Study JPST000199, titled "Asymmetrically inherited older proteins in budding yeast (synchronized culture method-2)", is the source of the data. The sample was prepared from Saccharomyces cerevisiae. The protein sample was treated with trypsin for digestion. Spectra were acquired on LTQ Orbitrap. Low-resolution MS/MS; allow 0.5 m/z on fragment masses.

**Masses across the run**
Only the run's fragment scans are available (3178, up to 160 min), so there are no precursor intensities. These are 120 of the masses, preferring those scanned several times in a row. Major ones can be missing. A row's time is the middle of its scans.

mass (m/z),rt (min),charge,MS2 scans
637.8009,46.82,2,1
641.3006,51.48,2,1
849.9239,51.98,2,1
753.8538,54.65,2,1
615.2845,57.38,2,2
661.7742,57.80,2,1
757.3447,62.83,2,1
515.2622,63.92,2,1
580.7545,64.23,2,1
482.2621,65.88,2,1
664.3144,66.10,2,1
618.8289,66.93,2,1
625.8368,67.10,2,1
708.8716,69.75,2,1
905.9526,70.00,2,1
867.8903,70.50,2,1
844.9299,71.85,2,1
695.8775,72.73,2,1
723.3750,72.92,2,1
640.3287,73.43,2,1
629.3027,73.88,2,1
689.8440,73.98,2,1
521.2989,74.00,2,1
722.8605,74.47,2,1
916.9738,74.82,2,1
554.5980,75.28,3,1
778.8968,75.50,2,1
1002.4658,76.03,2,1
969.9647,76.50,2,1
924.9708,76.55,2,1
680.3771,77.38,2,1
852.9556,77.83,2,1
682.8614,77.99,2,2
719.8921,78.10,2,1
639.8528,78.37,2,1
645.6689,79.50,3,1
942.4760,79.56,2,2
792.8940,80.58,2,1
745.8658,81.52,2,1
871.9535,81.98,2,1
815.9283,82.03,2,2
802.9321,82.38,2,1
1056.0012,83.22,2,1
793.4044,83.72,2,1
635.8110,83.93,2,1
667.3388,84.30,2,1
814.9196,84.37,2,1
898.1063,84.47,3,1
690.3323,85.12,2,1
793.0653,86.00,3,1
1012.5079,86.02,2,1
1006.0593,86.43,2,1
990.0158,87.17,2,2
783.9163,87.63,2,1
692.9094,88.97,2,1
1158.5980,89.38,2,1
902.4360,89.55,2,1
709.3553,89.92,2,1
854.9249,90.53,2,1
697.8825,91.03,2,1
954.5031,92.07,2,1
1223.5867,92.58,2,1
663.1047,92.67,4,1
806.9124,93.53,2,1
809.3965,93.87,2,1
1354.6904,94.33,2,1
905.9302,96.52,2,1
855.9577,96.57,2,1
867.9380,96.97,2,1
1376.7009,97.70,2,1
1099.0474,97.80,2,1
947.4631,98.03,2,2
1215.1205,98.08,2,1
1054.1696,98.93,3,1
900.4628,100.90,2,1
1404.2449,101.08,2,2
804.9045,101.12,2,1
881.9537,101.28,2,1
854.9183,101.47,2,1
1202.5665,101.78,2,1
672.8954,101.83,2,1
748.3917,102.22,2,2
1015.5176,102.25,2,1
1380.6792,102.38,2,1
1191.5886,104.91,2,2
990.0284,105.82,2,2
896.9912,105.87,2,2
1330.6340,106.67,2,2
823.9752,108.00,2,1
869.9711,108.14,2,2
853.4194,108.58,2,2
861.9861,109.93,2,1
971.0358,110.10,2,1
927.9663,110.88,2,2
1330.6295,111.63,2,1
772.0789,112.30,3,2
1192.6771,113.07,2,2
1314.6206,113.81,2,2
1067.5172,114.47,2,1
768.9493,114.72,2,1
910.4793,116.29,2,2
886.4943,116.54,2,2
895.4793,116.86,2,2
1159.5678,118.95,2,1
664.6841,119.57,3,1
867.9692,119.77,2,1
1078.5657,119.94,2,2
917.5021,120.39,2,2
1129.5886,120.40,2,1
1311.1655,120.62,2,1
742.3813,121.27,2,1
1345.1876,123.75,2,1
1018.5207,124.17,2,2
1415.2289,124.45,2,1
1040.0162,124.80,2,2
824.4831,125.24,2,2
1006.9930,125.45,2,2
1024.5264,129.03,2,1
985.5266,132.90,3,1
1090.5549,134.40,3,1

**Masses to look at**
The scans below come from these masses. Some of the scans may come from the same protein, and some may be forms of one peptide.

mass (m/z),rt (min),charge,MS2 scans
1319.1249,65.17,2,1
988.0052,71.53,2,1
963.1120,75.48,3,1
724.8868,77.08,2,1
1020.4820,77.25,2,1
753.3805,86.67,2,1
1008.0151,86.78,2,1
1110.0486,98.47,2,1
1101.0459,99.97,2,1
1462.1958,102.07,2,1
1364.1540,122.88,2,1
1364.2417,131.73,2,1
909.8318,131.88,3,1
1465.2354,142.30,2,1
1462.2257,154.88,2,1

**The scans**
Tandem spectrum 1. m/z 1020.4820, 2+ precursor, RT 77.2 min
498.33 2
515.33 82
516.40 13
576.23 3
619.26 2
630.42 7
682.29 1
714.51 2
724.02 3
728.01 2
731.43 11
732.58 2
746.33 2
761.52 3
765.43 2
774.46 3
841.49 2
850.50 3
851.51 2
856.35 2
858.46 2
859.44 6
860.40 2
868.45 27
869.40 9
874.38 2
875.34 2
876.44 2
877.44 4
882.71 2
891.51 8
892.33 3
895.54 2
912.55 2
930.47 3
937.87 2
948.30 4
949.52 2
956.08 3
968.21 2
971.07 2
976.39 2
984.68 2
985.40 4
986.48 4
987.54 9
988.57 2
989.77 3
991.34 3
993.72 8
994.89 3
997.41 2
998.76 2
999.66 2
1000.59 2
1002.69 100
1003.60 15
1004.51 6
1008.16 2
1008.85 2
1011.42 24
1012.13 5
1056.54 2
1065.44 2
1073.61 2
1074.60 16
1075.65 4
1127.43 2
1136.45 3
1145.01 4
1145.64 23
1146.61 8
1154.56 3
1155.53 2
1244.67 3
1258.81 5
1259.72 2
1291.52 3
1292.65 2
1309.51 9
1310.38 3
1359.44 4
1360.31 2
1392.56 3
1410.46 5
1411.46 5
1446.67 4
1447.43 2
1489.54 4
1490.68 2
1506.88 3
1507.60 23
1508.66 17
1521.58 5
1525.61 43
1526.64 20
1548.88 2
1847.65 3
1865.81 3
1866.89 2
What it could be:
1. EESFTSTIASLHTDPNER[+6.0201]: 0.99
Annotation:
576.23 → b5-H2O
619.26 → y5-NH3
724.02 → y13 2+
774.46 → y14 2+
874.38 → y7
877.44 → b8-H2O
891.51 → y16 2+
956.08 → y17 2+
987.54 → y8
988.57 → y8 iso1
1011.42 → precursor-H2O 2+
1056.54 → y9-H2O
1074.60 → y9
1075.65 → y9 iso1
1145.64 → y10
1146.61 → y10 iso1
1258.81 → y11
1259.72 → y11 iso1
1446.67 → y13

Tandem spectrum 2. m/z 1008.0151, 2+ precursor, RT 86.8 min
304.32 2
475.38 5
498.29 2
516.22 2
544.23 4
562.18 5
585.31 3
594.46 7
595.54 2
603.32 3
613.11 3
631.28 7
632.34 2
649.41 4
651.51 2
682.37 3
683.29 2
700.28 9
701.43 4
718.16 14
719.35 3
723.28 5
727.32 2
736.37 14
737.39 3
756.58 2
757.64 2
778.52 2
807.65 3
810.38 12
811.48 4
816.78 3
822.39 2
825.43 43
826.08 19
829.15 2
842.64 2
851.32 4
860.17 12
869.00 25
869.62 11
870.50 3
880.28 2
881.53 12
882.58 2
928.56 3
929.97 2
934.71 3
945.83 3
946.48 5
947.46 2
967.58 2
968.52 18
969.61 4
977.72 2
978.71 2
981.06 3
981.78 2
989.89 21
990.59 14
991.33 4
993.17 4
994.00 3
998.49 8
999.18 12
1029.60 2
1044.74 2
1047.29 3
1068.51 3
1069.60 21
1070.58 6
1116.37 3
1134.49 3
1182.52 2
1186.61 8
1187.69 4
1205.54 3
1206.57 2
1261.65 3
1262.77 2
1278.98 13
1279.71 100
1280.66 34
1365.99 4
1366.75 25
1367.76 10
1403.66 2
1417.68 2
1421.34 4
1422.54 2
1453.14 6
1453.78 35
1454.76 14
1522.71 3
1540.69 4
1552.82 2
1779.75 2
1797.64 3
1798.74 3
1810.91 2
What it could be:
1. YDSPVSSPITSASELGSIAK[+6.0201]: 0.99
Annotation:
544.23 → b5-H2O
562.18 → b5
594.46 → y6
595.54 → y6 iso1
631.28 → b6-H2O
632.34 → b6-H2O iso1
649.41 → b6
736.37 → b7
737.39 → b7 iso1
810.38 → y8
811.48 → y8 iso1
825.43 → y17 2+
860.17 → y18-H2O 2+
869.00 → y18 2+
881.53 → y9
882.58 → y9 iso1
928.56 → b9-H2O
946.48 → b9
947.46 → b9 iso1
968.52 → y10
969.61 → y10 iso1
999.18 → precursor-H2O 2+
1029.60 → b10-H2O
1069.60 → y11
1070.58 → y11 iso1
1134.49 → b11
1205.54 → b12
1206.57 → b12 iso1
1261.65 → y13-H2O
1279.71 → y13
1280.66 → y13 iso1
1366.75 → y14
1367.76 → y14 iso1
1403.66 → b14-H2O
1453.78 → y15
1454.76 → y15 iso1
1552.82 → y16

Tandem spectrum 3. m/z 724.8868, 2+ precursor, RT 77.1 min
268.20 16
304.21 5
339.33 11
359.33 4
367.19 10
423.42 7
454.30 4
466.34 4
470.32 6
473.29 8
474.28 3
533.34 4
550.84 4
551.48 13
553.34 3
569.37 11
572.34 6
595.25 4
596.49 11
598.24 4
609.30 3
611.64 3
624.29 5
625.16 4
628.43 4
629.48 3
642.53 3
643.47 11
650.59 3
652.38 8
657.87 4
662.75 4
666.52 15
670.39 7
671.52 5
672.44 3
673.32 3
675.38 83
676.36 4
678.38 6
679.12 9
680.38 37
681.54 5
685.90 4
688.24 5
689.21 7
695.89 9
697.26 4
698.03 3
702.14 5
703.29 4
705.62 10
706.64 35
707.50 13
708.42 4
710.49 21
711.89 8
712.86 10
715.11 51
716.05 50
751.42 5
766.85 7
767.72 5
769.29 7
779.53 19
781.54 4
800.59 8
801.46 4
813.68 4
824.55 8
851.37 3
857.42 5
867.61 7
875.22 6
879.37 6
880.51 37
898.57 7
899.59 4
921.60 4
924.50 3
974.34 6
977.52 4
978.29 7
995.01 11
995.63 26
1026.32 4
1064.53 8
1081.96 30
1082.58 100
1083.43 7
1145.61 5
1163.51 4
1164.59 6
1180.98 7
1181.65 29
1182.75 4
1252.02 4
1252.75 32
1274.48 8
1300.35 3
What it could be:
1. VPAVSDTVEQLER[+6.0201]: 0.99
Annotation:
268.20 → b3
339.33 → a4
367.19 → b4
423.42 → y3
454.30 → b5
551.48 → y4
569.37 → b6
652.38 → b7-H2O
666.52 → y12-H2O 2+
670.39 → b7
675.38 → y12 2+
680.38 → y5
681.54 → y5 iso1
751.42 → b8-H2O
779.53 → y6
880.51 → y7
898.57 → b9
899.59 → b9 iso1
977.52 → y8-H2O
995.63 → y8
1064.53 → y9-H2O
1082.58 → y9
1083.43 → y9 iso1
1164.59 → y10-NH3
1181.65 → y10
1182.75 → y10 iso1
1252.75 → y11

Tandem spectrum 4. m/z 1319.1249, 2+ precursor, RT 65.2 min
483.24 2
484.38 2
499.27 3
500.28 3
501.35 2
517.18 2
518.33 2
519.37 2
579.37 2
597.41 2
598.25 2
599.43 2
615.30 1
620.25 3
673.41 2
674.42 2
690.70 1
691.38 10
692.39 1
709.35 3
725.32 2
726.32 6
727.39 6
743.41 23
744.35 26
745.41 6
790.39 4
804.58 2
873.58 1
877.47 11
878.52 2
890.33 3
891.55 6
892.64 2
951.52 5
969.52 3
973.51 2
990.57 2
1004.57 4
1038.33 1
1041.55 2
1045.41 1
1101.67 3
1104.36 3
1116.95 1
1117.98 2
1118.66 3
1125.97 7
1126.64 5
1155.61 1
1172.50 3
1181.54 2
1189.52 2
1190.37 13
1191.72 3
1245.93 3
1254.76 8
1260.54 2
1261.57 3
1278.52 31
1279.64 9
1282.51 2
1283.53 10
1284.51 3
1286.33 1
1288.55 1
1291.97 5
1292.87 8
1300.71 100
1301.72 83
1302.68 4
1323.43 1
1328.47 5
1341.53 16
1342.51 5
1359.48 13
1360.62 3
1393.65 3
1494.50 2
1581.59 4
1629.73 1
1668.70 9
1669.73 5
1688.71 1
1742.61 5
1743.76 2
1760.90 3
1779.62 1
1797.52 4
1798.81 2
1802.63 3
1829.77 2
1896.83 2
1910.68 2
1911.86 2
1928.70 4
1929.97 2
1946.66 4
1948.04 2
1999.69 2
What it could be:
1. EEKPIGSVESSTDSSNISVATSGNNK: 0.99
Annotation:
484.38 → b4
519.37 → y5
579.37 → b5-H2O
620.25 → y6
691.38 → y7
692.39 → y7 iso1
790.39 → y8
877.47 → y9
878.52 → y9 iso1
951.52 → b9-H2O
969.52 → b9
1104.36 → y11
1125.97 → y23 2+
1190.37 → y24 2+
1191.72 → y12
1254.76 → y25 2+
1261.57 → y13-NH3
1278.52 → y13
1279.64 → y13 iso1
1341.53 → b13-H2O
1359.48 → b13
1360.62 → b13 iso1
1393.65 → y14
1494.50 → y15
1581.59 → y16
1668.70 → y17
1669.73 → y17 iso1
1742.61 → b17-H2O
1760.90 → b17
1928.70 → b19-H2O
1929.97 → b19-NH3

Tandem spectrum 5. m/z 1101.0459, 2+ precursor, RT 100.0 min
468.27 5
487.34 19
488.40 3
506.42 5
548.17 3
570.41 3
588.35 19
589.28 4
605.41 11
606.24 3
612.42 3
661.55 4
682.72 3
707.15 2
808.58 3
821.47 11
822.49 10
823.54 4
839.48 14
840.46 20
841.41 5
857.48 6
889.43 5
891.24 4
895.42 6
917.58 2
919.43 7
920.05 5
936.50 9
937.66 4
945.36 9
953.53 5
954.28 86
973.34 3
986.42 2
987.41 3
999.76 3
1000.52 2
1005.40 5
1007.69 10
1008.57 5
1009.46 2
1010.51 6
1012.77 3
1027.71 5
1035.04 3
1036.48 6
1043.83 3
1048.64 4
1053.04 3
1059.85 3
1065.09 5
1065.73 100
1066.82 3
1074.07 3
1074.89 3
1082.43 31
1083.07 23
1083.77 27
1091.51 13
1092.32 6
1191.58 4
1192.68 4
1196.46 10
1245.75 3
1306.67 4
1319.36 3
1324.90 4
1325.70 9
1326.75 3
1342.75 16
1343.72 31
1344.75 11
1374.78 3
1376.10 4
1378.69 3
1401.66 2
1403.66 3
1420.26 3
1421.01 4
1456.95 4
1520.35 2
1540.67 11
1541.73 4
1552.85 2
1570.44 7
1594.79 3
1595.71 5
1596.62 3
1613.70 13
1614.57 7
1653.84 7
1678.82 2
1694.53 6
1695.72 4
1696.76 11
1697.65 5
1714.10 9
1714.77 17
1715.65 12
What it could be:
1. FFPGVISQEWDSTLTPNEK[+6.0201]: 0.98
Annotation:
548.17 → b5
661.55 → b6
808.58 → y7
895.42 → y8
954.28 → y17 2+
987.41 → b9-H2O
1005.40 → b9
1010.51 → y9
1191.58 → b10
1196.46 → y10
1306.67 → b11
1325.70 → y11
1326.75 → y11 iso1
1540.67 → y13
1541.73 → y13 iso1
1653.84 → y14

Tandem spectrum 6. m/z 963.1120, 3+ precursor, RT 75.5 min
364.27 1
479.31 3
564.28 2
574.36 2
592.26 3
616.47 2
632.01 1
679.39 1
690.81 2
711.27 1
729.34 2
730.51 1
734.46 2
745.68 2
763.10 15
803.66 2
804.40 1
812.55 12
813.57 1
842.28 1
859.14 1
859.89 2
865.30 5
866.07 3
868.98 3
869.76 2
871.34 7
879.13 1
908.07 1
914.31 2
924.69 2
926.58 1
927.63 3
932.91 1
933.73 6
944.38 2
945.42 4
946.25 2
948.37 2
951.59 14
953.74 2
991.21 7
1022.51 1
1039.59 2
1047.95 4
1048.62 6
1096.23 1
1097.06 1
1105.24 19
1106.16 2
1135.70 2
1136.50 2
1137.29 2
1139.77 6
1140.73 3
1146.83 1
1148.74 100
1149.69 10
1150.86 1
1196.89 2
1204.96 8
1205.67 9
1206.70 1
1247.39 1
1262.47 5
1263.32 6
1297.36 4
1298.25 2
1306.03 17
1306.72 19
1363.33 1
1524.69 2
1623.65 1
What it could be:
1. FESDISNNDEIVGSSSSTSSVEHGLGAR[+6.0201]: 0.99
Annotation:
592.26 → b5
763.10 → y16 2+
812.55 → y17 2+
859.89 → y18-H2O 2+
868.98 → y18 2+
871.34 → y26 3+
924.69 → y19-H2O 2+
933.73 → y19 2+
991.21 → y20 2+
1047.95 → y21 2+
1105.24 → y22 2+
1139.77 → y23-H2O 2+
1148.74 → y23 2+
1204.96 → b23 2+ or y24 2+
1262.47 → y25 2+
1306.03 → y26 2+

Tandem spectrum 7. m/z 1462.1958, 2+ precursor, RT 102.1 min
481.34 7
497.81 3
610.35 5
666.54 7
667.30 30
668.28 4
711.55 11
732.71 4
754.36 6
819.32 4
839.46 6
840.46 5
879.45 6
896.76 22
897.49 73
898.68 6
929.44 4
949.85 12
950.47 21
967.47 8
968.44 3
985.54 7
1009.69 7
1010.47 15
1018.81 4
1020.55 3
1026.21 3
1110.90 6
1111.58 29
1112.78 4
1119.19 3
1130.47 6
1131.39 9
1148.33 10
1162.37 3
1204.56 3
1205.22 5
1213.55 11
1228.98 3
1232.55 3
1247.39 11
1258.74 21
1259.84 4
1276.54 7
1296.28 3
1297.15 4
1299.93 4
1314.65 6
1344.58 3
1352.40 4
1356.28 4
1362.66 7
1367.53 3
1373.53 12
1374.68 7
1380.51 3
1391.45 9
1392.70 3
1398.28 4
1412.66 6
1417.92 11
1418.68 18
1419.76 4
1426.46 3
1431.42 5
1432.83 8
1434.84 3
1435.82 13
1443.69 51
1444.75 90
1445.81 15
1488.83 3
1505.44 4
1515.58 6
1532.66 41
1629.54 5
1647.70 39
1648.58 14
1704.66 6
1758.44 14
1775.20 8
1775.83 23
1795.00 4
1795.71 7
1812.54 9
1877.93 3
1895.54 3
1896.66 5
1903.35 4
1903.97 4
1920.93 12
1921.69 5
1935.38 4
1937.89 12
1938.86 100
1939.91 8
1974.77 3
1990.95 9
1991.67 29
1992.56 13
What it could be:
1. QAGQIWSTIYQDNC[+57.0215]FTIGETGESLAK[+6.0201]: 0.99
Annotation:
481.34 → b5-NH3
610.35 → y6
667.30 → b6-NH3
668.28 → b6-NH3 iso1
711.55 → y7
754.36 → b7-NH3
840.46 → y8
897.49 → y9
898.68 → y9 iso1
967.47 → b9-H2O
985.54 → b9
1010.47 → y10
1111.58 → y11
1112.78 → y11 iso1
1130.47 → b10-H2O
1131.39 → b10-NH3
1213.55 → y21 2+
1258.74 → y12
1259.84 → y12 iso1
1276.54 → b11
1362.66 → y24 2+
1373.53 → b12-H2O
1391.45 → b12
1398.28 → y25 2+
1418.68 → y13
1419.76 → y13 iso1
1532.66 → y14
1647.70 → y15
1648.58 → y15 iso1
1775.83 → y16
1795.71 → b15-NH3
1920.93 → y17-H2O
1938.86 → y17
1939.91 → y17 iso1

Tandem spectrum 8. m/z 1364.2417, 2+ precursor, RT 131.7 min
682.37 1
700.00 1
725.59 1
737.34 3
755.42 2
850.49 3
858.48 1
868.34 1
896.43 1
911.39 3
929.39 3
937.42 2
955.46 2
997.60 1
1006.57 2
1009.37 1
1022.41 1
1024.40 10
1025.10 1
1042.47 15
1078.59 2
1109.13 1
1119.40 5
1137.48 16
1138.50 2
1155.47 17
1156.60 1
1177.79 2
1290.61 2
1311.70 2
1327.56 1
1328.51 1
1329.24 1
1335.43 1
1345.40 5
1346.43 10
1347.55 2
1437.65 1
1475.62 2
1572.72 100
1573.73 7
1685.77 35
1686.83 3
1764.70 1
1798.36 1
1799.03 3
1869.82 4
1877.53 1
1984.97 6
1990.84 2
What it could be:
1. ITQISSIDAIIPGQIVDLLC[+57.0215]ESITK: 0.99
Annotation:
737.34 → y6
850.49 → y7
911.39 → b9-H2O
929.39 → b9
1024.40 → b10-H2O
1042.47 → b10
1078.59 → y9
1137.48 → b11-H2O
1155.47 → b11
1156.60 → b11 iso1
1290.61 → y11
1475.62 → y13
1572.72 → y14
1573.73 → y14 iso1
1685.77 → y15
1686.83 → y15 iso1
1799.03 → y16
1869.82 → y17
1984.97 → y18

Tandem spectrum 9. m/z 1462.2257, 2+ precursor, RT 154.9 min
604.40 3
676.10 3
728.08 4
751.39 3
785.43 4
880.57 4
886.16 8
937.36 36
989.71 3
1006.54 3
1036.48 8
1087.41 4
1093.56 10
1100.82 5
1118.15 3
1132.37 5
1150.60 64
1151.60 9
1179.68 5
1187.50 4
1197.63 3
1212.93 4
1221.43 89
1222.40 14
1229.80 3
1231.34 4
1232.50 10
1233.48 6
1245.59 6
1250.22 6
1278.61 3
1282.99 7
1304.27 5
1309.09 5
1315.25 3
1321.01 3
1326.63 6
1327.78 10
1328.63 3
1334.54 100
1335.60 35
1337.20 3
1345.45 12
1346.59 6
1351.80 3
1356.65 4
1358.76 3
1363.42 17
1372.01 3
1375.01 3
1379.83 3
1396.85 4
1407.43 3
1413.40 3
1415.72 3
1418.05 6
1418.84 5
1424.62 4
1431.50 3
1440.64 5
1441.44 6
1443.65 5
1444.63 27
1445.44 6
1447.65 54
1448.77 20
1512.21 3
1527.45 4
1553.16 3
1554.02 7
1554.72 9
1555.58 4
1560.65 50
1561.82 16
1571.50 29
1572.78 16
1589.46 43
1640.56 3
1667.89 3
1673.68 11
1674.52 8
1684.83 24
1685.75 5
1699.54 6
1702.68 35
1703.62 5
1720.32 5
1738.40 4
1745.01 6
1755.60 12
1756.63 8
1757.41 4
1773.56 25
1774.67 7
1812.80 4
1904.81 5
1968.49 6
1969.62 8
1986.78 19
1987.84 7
What it could be:
1. NMITGTSQADC[+57.0215]AILIIAGGVGEFEAGISK: 0.99
Annotation:
886.16 → b9-H2O
937.36 → y9
1036.48 → y10
1093.56 → y11
1132.37 → y12-H2O
1150.60 → y12
1151.60 → y12 iso1
1221.43 → y13
1232.50 → y25 2+
1282.99 → y26 2+
1334.54 → y14
1335.60 → y14 iso1
1345.45 → b13-H2O
1346.59 → b13-H2O iso1
1363.42 → b13
1447.65 → y15
1448.77 → y15 iso1
1560.65 → y16
1561.82 → y16 iso1
1571.50 → b15-H2O
1589.46 → b15
1673.68 → y17
1674.52 → y17 iso1
1702.68 → b16
1703.62 → b16 iso1
1755.60 → b17-H2O
1812.80 → b18-H2O
1904.81 → y19
1986.78 → b20
1987.84 → b20 iso1

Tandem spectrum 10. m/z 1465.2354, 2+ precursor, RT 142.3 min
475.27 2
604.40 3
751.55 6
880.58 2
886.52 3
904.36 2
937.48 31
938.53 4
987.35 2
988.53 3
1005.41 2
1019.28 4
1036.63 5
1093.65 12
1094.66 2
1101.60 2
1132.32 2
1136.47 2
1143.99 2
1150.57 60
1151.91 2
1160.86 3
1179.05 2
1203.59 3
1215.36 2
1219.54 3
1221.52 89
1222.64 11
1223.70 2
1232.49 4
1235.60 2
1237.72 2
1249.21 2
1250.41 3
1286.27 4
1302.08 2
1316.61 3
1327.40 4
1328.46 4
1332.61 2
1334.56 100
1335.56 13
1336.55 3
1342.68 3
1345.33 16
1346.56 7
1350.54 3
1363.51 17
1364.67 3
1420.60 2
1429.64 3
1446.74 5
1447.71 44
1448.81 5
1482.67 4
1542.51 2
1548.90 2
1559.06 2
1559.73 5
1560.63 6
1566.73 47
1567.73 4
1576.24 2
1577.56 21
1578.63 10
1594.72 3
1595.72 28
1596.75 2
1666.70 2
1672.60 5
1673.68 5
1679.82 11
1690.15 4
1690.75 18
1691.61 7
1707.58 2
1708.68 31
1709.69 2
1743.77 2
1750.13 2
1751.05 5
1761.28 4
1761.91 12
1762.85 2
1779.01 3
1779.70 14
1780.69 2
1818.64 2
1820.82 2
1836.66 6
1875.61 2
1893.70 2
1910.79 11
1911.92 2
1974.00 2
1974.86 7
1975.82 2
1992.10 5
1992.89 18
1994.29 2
What it could be:
1. NMITGTSQADC[+57.0215]AILIIAGGVGEFEAGISK[+6.0201]: 0.20
2. STGSYIAGTNGTSNGLIPM[+15.9949]IRVFNNTAR at M+1: 0.10
3. other: 0.70
The fragments do not clearly separate these candidates.
Annotation (top candidate):
1019.28 → b10
1232.49 → b12-H2O
1235.60 → y25 2+
1250.41 → b12
1286.27 → y26 2+
1342.68 → y27 2+
1345.33 → b13-H2O
1363.51 → b13
1364.67 → b13 iso1
1566.73 → y16
1567.73 → y16 iso1
1679.82 → y17
1751.05 → y18
1910.79 → y19
1911.92 → y19 iso1

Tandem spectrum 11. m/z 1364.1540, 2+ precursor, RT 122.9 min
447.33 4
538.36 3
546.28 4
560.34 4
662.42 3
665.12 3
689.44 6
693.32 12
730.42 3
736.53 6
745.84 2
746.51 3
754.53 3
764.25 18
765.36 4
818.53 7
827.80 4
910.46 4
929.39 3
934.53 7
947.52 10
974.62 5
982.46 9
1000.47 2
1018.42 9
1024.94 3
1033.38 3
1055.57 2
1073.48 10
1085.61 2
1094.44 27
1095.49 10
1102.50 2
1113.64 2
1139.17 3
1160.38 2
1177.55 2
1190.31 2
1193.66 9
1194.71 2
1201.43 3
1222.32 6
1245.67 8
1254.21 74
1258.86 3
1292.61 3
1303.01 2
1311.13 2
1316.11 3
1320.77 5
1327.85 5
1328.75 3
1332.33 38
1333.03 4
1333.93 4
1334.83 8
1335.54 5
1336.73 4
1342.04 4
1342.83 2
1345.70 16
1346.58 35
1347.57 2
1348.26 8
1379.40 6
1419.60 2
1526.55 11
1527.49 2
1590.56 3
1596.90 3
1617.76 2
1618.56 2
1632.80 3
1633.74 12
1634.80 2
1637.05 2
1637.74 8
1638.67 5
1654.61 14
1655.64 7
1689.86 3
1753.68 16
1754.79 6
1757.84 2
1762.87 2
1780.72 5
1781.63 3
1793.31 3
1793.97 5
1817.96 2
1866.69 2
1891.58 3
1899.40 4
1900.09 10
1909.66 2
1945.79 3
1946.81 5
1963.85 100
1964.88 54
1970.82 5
What it could be:
1. GYPEVFAPIVQM[+15.9949]WVFEEEINGEK: 0.99
Annotation:
546.28 → b5
560.34 → y5
693.32 → b6
764.25 → b7
765.36 → b7 iso1
827.80 → y13 2+
929.39 → y8-H2O
947.52 → y8
982.46 → y16 2+
1018.42 → y17 2+
1055.57 → b10-H2O
1073.48 → b10
1094.44 → y9
1095.49 → y9 iso1
1193.66 → y10
1194.71 → y10 iso1
1254.21 → y21 2+
1335.54 → y22 2+
1526.55 → y12
1527.49 → y12 iso1
1633.74 → b14
1634.80 → b14 iso1
1654.61 → y13
1655.64 → y13 iso1
1753.68 → y14
1754.79 → y14 iso1
1762.87 → b15-H2O
1780.72 → b15
1781.63 → b15 iso1
1945.79 → y16-H2O
1946.81 → y16-NH3
1963.85 → y16
1964.88 → y16 iso1

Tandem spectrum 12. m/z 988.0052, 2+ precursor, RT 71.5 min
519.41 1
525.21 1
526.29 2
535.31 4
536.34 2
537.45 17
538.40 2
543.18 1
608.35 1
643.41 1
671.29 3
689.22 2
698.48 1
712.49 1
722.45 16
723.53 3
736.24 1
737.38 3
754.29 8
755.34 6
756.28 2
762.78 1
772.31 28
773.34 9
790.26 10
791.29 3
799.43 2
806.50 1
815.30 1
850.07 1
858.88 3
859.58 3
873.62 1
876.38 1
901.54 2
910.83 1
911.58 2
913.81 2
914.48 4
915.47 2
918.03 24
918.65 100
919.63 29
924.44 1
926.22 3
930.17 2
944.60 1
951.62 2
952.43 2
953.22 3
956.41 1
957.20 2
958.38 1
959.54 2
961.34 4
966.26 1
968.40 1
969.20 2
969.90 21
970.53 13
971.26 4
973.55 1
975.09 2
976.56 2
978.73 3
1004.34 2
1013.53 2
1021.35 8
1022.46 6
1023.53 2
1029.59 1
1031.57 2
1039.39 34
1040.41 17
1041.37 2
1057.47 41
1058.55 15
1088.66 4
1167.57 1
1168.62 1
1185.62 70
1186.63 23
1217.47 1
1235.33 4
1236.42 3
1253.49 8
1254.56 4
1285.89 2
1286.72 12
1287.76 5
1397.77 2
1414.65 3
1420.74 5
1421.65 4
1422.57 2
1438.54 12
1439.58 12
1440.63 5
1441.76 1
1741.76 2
What it could be:
1. EESSQQTPGIPVGQPSLSK[+6.0201]: 0.50
2. EESSQQTPGIPVGQPSISK[+6.0201]: 0.50
The I/L forms fit the peaks equally well.
Annotation (top candidate):
537.45 → y5
538.40 → y5 iso1
671.29 → b6-H2O
689.22 → b6
722.45 → y7
723.53 → y7 iso1
772.31 → b7-H2O
790.26 → b7
791.29 → b7 iso1
918.65 → y9
919.63 → y9 iso1
1039.39 → b10-H2O
1057.47 → b10
1058.55 → b10 iso1
1088.66 → y11
1185.62 → y12
1186.63 → y12 iso1
1253.49 → b12
1254.56 → b12 iso1
1286.72 → y13
1287.76 → y13 iso1
1397.77 → y14-NH3
1414.65 → y14
1420.74 → b14-H2O
1438.54 → b14
1439.58 → b14 iso1

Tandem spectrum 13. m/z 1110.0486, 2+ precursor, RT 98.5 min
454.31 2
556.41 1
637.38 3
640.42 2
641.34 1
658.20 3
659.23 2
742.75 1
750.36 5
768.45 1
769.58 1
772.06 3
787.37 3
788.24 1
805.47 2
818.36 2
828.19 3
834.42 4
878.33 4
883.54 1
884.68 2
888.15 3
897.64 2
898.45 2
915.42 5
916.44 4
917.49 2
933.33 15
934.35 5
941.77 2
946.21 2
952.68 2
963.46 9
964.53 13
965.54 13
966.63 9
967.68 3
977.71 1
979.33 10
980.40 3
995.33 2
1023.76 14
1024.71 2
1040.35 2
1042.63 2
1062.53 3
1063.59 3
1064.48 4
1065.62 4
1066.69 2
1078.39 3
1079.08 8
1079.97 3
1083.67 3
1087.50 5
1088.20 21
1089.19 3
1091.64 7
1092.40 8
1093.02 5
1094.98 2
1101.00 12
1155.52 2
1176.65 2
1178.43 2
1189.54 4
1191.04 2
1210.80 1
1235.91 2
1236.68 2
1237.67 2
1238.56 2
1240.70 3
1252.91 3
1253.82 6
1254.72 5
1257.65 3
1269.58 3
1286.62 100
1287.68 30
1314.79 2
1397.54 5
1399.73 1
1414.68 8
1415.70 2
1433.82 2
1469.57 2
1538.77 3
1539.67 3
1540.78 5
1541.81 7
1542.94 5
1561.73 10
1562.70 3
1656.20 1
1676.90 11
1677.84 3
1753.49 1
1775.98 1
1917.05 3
What it could be:
1. WEGAVDFQPPITQLGNYAGR: 0.99
Annotation:
637.38 → y6
658.20 → b6
750.36 → y7
787.37 → b7-H2O
788.24 → b7-H2O iso1
878.33 → y8
915.42 → b8-H2O
933.33 → b8
934.35 → b8 iso1
979.33 → y9
980.40 → y9 iso1
1092.40 → y10
1101.00 → precursor-H2O 2+
1189.54 → y11
1240.70 → b11
1269.58 → y12-NH3
1286.62 → y12
1287.68 → y12 iso1
1414.68 → y13
1415.70 → y13 iso1
1561.73 → y14
1562.70 → y14 iso1
1676.90 → y15
1677.84 → y15 iso1
1917.05 → b17

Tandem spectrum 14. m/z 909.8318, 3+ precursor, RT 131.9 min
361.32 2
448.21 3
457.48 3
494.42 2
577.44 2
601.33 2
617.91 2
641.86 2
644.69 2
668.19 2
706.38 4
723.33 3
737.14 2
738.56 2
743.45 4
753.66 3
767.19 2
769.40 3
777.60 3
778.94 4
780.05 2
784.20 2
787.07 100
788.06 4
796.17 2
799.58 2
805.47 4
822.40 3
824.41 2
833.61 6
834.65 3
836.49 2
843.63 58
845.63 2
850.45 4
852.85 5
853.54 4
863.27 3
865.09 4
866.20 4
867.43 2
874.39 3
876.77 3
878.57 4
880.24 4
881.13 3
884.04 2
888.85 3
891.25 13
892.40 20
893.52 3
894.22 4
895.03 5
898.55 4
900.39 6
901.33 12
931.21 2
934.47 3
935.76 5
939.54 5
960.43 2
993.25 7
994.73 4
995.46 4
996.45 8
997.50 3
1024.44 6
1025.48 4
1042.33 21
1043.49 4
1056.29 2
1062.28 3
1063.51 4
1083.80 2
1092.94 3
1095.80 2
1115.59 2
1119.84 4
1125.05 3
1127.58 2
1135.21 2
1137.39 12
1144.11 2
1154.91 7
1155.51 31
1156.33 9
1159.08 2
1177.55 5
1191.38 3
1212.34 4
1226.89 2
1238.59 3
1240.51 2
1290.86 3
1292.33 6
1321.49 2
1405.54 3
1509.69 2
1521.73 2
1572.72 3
Same neutral mass as scan 8, in a different charge state and at about the same time. The peaks in common include that scan's b10, b11, y6, y7 and y14.
What it could be:
1. ITQISSIDAIIPGQIVDLLC[+57.0215]ESITK: 0.99
Annotation:
448.21 → y4
737.14 → y6
743.45 → b7
787.07 → y14 2+
843.63 → y15 2+
850.45 → y7
891.25 → y16-H2O 2+ or y16-NH3 2+
901.33 → a9
1024.44 → b10-H2O
1042.33 → b10
1043.49 → b10 iso1
1092.94 → y20 2+
1137.39 → b11-H2O
1155.51 → b11
1156.33 → b11 iso1
1177.55 → y10
1572.72 → y14

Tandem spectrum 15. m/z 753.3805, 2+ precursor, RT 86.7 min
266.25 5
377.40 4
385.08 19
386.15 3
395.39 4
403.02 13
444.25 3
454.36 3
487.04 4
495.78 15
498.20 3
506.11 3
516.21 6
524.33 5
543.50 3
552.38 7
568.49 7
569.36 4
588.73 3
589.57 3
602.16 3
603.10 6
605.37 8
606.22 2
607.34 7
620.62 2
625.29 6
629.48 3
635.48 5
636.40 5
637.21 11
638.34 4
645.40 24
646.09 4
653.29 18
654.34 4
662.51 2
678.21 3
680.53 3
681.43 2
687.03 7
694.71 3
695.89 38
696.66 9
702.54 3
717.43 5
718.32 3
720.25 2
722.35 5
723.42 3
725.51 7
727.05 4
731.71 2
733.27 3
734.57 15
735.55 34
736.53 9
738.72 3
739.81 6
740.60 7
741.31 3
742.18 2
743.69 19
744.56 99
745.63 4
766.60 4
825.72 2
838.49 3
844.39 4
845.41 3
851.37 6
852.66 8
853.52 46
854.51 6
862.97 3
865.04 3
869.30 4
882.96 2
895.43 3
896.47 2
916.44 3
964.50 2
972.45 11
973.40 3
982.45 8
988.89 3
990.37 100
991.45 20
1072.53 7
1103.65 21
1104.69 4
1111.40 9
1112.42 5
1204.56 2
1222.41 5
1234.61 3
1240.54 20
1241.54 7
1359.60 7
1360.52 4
What it could be:
1. DTWIHSEIEELK[+6.0201]: 0.99
Annotation:
266.25 → y2
385.08 → b3-H2O
386.15 → b3-H2O iso1
395.39 → y3
403.02 → b3
495.78 → y8 2+
498.20 → b4-H2O
516.21 → b4
524.33 → y4
625.29 → a5
637.21 → y5
638.34 → y5 iso1
645.40 → y10 2+
653.29 → b5
654.34 → b5 iso1
695.89 → y11 2+
722.35 → b6-H2O
723.42 → b6-H2O iso1
744.56 → precursor-H2O 2+
851.37 → b7-H2O
853.52 → y7
854.51 → y7 iso1
869.30 → b7
964.50 → b8-H2O
972.45 → y8-H2O
982.45 → b8
990.37 → y8
991.45 → y8 iso1
1103.65 → y9
1104.69 → y9 iso1
1111.40 → b9
1112.42 → b9 iso1
1240.54 → b10
1241.54 → b10 iso1

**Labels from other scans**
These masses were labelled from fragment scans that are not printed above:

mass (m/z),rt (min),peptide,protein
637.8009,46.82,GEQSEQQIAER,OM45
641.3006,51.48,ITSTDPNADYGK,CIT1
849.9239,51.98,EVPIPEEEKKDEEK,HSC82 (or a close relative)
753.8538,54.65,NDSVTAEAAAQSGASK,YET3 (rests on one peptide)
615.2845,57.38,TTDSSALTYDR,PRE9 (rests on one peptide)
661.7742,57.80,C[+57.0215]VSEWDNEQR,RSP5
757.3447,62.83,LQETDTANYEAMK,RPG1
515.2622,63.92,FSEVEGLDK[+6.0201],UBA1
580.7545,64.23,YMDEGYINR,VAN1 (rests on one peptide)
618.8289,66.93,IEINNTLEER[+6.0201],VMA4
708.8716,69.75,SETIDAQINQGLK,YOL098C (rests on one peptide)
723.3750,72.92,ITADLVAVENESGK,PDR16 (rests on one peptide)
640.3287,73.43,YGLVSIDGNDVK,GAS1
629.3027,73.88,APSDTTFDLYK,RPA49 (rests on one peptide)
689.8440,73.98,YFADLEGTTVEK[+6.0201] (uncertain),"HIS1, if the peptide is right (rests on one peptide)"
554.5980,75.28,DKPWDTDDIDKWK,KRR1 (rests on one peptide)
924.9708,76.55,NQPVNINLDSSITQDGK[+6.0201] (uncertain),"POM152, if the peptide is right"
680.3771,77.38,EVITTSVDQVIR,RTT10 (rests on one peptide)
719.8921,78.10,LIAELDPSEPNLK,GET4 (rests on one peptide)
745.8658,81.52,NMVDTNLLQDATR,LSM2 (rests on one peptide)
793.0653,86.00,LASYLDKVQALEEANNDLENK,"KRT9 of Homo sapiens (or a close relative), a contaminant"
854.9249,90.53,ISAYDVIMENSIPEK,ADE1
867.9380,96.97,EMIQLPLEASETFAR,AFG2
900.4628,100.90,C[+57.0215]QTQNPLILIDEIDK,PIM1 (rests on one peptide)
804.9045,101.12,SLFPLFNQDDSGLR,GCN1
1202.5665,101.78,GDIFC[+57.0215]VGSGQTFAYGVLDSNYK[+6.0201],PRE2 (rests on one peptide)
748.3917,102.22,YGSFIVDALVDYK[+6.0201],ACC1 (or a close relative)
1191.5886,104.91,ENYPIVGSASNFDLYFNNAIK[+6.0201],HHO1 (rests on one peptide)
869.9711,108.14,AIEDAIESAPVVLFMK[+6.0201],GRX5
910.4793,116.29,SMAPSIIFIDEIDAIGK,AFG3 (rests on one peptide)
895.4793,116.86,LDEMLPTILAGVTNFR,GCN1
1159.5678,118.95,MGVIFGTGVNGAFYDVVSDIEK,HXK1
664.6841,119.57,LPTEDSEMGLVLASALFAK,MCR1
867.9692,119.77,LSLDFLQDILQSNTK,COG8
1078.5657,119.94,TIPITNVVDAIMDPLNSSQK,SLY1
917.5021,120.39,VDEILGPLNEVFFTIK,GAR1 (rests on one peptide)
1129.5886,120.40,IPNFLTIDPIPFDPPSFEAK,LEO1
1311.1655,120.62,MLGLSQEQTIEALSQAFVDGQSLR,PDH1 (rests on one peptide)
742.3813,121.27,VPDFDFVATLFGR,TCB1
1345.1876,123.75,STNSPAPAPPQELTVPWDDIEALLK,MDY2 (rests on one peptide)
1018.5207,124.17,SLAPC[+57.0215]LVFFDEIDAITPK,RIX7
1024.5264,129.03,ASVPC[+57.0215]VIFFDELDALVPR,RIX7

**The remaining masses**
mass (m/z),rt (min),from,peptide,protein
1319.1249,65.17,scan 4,EEKPIGSVESSTDSSNISVATSGNNK,EAP1
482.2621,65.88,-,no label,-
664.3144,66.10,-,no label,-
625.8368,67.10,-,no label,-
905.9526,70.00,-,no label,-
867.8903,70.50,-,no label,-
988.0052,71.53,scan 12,EESSQQTPGIPVGQPSLSK[+6.0201] (I or L uncertain),EAP1
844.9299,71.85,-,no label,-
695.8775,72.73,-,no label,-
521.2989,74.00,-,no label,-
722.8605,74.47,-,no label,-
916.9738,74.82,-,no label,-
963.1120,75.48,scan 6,FESDISNNDEIVGSSSSTSSVEHGLGAR[+6.0201],VTC2
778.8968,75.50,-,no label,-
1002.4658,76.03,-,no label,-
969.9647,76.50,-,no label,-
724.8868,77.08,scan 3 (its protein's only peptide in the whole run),VPAVSDTVEQLER[+6.0201],RCR1 (rests on one peptide)
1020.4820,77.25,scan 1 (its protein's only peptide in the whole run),EESFTSTIASLHTDPNER[+6.0201],MIC26 (rests on one peptide)
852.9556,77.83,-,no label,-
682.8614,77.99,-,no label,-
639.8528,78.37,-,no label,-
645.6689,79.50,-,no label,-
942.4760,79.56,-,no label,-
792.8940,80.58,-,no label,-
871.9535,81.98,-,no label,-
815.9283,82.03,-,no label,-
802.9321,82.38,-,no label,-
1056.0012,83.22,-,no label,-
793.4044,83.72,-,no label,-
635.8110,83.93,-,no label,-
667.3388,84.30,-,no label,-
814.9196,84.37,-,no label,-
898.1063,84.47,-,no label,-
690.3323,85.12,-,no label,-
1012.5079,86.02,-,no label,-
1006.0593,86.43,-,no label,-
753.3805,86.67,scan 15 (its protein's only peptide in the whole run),DTWIHSEIEELK[+6.0201],SMC3 (rests on one peptide)
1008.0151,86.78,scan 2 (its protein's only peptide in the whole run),YDSPVSSPITSASELGSIAK[+6.0201],BNI5 (rests on one peptide)
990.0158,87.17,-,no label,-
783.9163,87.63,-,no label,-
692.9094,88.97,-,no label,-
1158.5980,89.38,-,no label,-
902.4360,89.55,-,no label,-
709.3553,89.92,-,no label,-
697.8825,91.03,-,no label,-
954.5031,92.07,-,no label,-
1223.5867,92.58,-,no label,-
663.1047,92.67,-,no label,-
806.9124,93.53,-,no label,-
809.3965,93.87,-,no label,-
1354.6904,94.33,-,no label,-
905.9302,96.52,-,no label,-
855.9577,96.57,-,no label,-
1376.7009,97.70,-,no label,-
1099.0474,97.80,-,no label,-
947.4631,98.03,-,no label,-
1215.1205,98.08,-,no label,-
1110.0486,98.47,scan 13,WEGAVDFQPPITQLGNYAGR,TKL2
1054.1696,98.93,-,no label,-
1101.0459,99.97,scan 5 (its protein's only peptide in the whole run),FFPGVISQEWDSTLTPNEK[+6.0201],TFC7 (rests on one peptide)
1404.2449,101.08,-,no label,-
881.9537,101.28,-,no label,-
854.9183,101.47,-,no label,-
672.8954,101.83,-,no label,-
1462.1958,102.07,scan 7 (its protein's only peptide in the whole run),QAGQIWSTIYQDNC[+57.0215]FTIGETGESLAK[+6.0201],ERO1 (rests on one peptide)
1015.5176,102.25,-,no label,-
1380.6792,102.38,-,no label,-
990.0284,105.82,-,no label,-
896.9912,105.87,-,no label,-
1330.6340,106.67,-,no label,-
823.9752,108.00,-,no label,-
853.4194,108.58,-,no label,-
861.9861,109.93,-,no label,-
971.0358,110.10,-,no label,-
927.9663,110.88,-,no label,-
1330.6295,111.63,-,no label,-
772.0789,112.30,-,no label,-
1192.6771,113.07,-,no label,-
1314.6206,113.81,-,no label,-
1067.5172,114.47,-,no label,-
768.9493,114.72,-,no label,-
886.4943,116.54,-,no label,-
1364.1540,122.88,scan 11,GYPEVFAPIVQM[+15.9949]WVFEEEINGEK,GPD1
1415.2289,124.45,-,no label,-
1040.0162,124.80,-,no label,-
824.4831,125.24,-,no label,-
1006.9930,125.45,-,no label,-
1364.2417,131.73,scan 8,ITQISSIDAIIPGQIVDLLC[+57.0215]ESITK,RRP5
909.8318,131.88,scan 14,ITQISSIDAIIPGQIVDLLC[+57.0215]ESITK,RRP5
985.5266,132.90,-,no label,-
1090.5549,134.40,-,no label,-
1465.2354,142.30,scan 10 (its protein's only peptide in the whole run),NMITGTSQADC[+57.0215]AILIIAGGVGEFEAGISK[+6.0201] (only a guess),"TEF1, if the peptide is right (rests on one peptide)"
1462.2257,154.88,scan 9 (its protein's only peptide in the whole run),NMITGTSQADC[+57.0215]AILIIAGGVGEFEAGISK,TEF1 (rests on one peptide)

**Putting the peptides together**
- Scans 4 and 12: 2 peptides of Protein EAP1 (EAP1, P36041). These scans cover residues 47-72 and 296-314 of its 632 residues.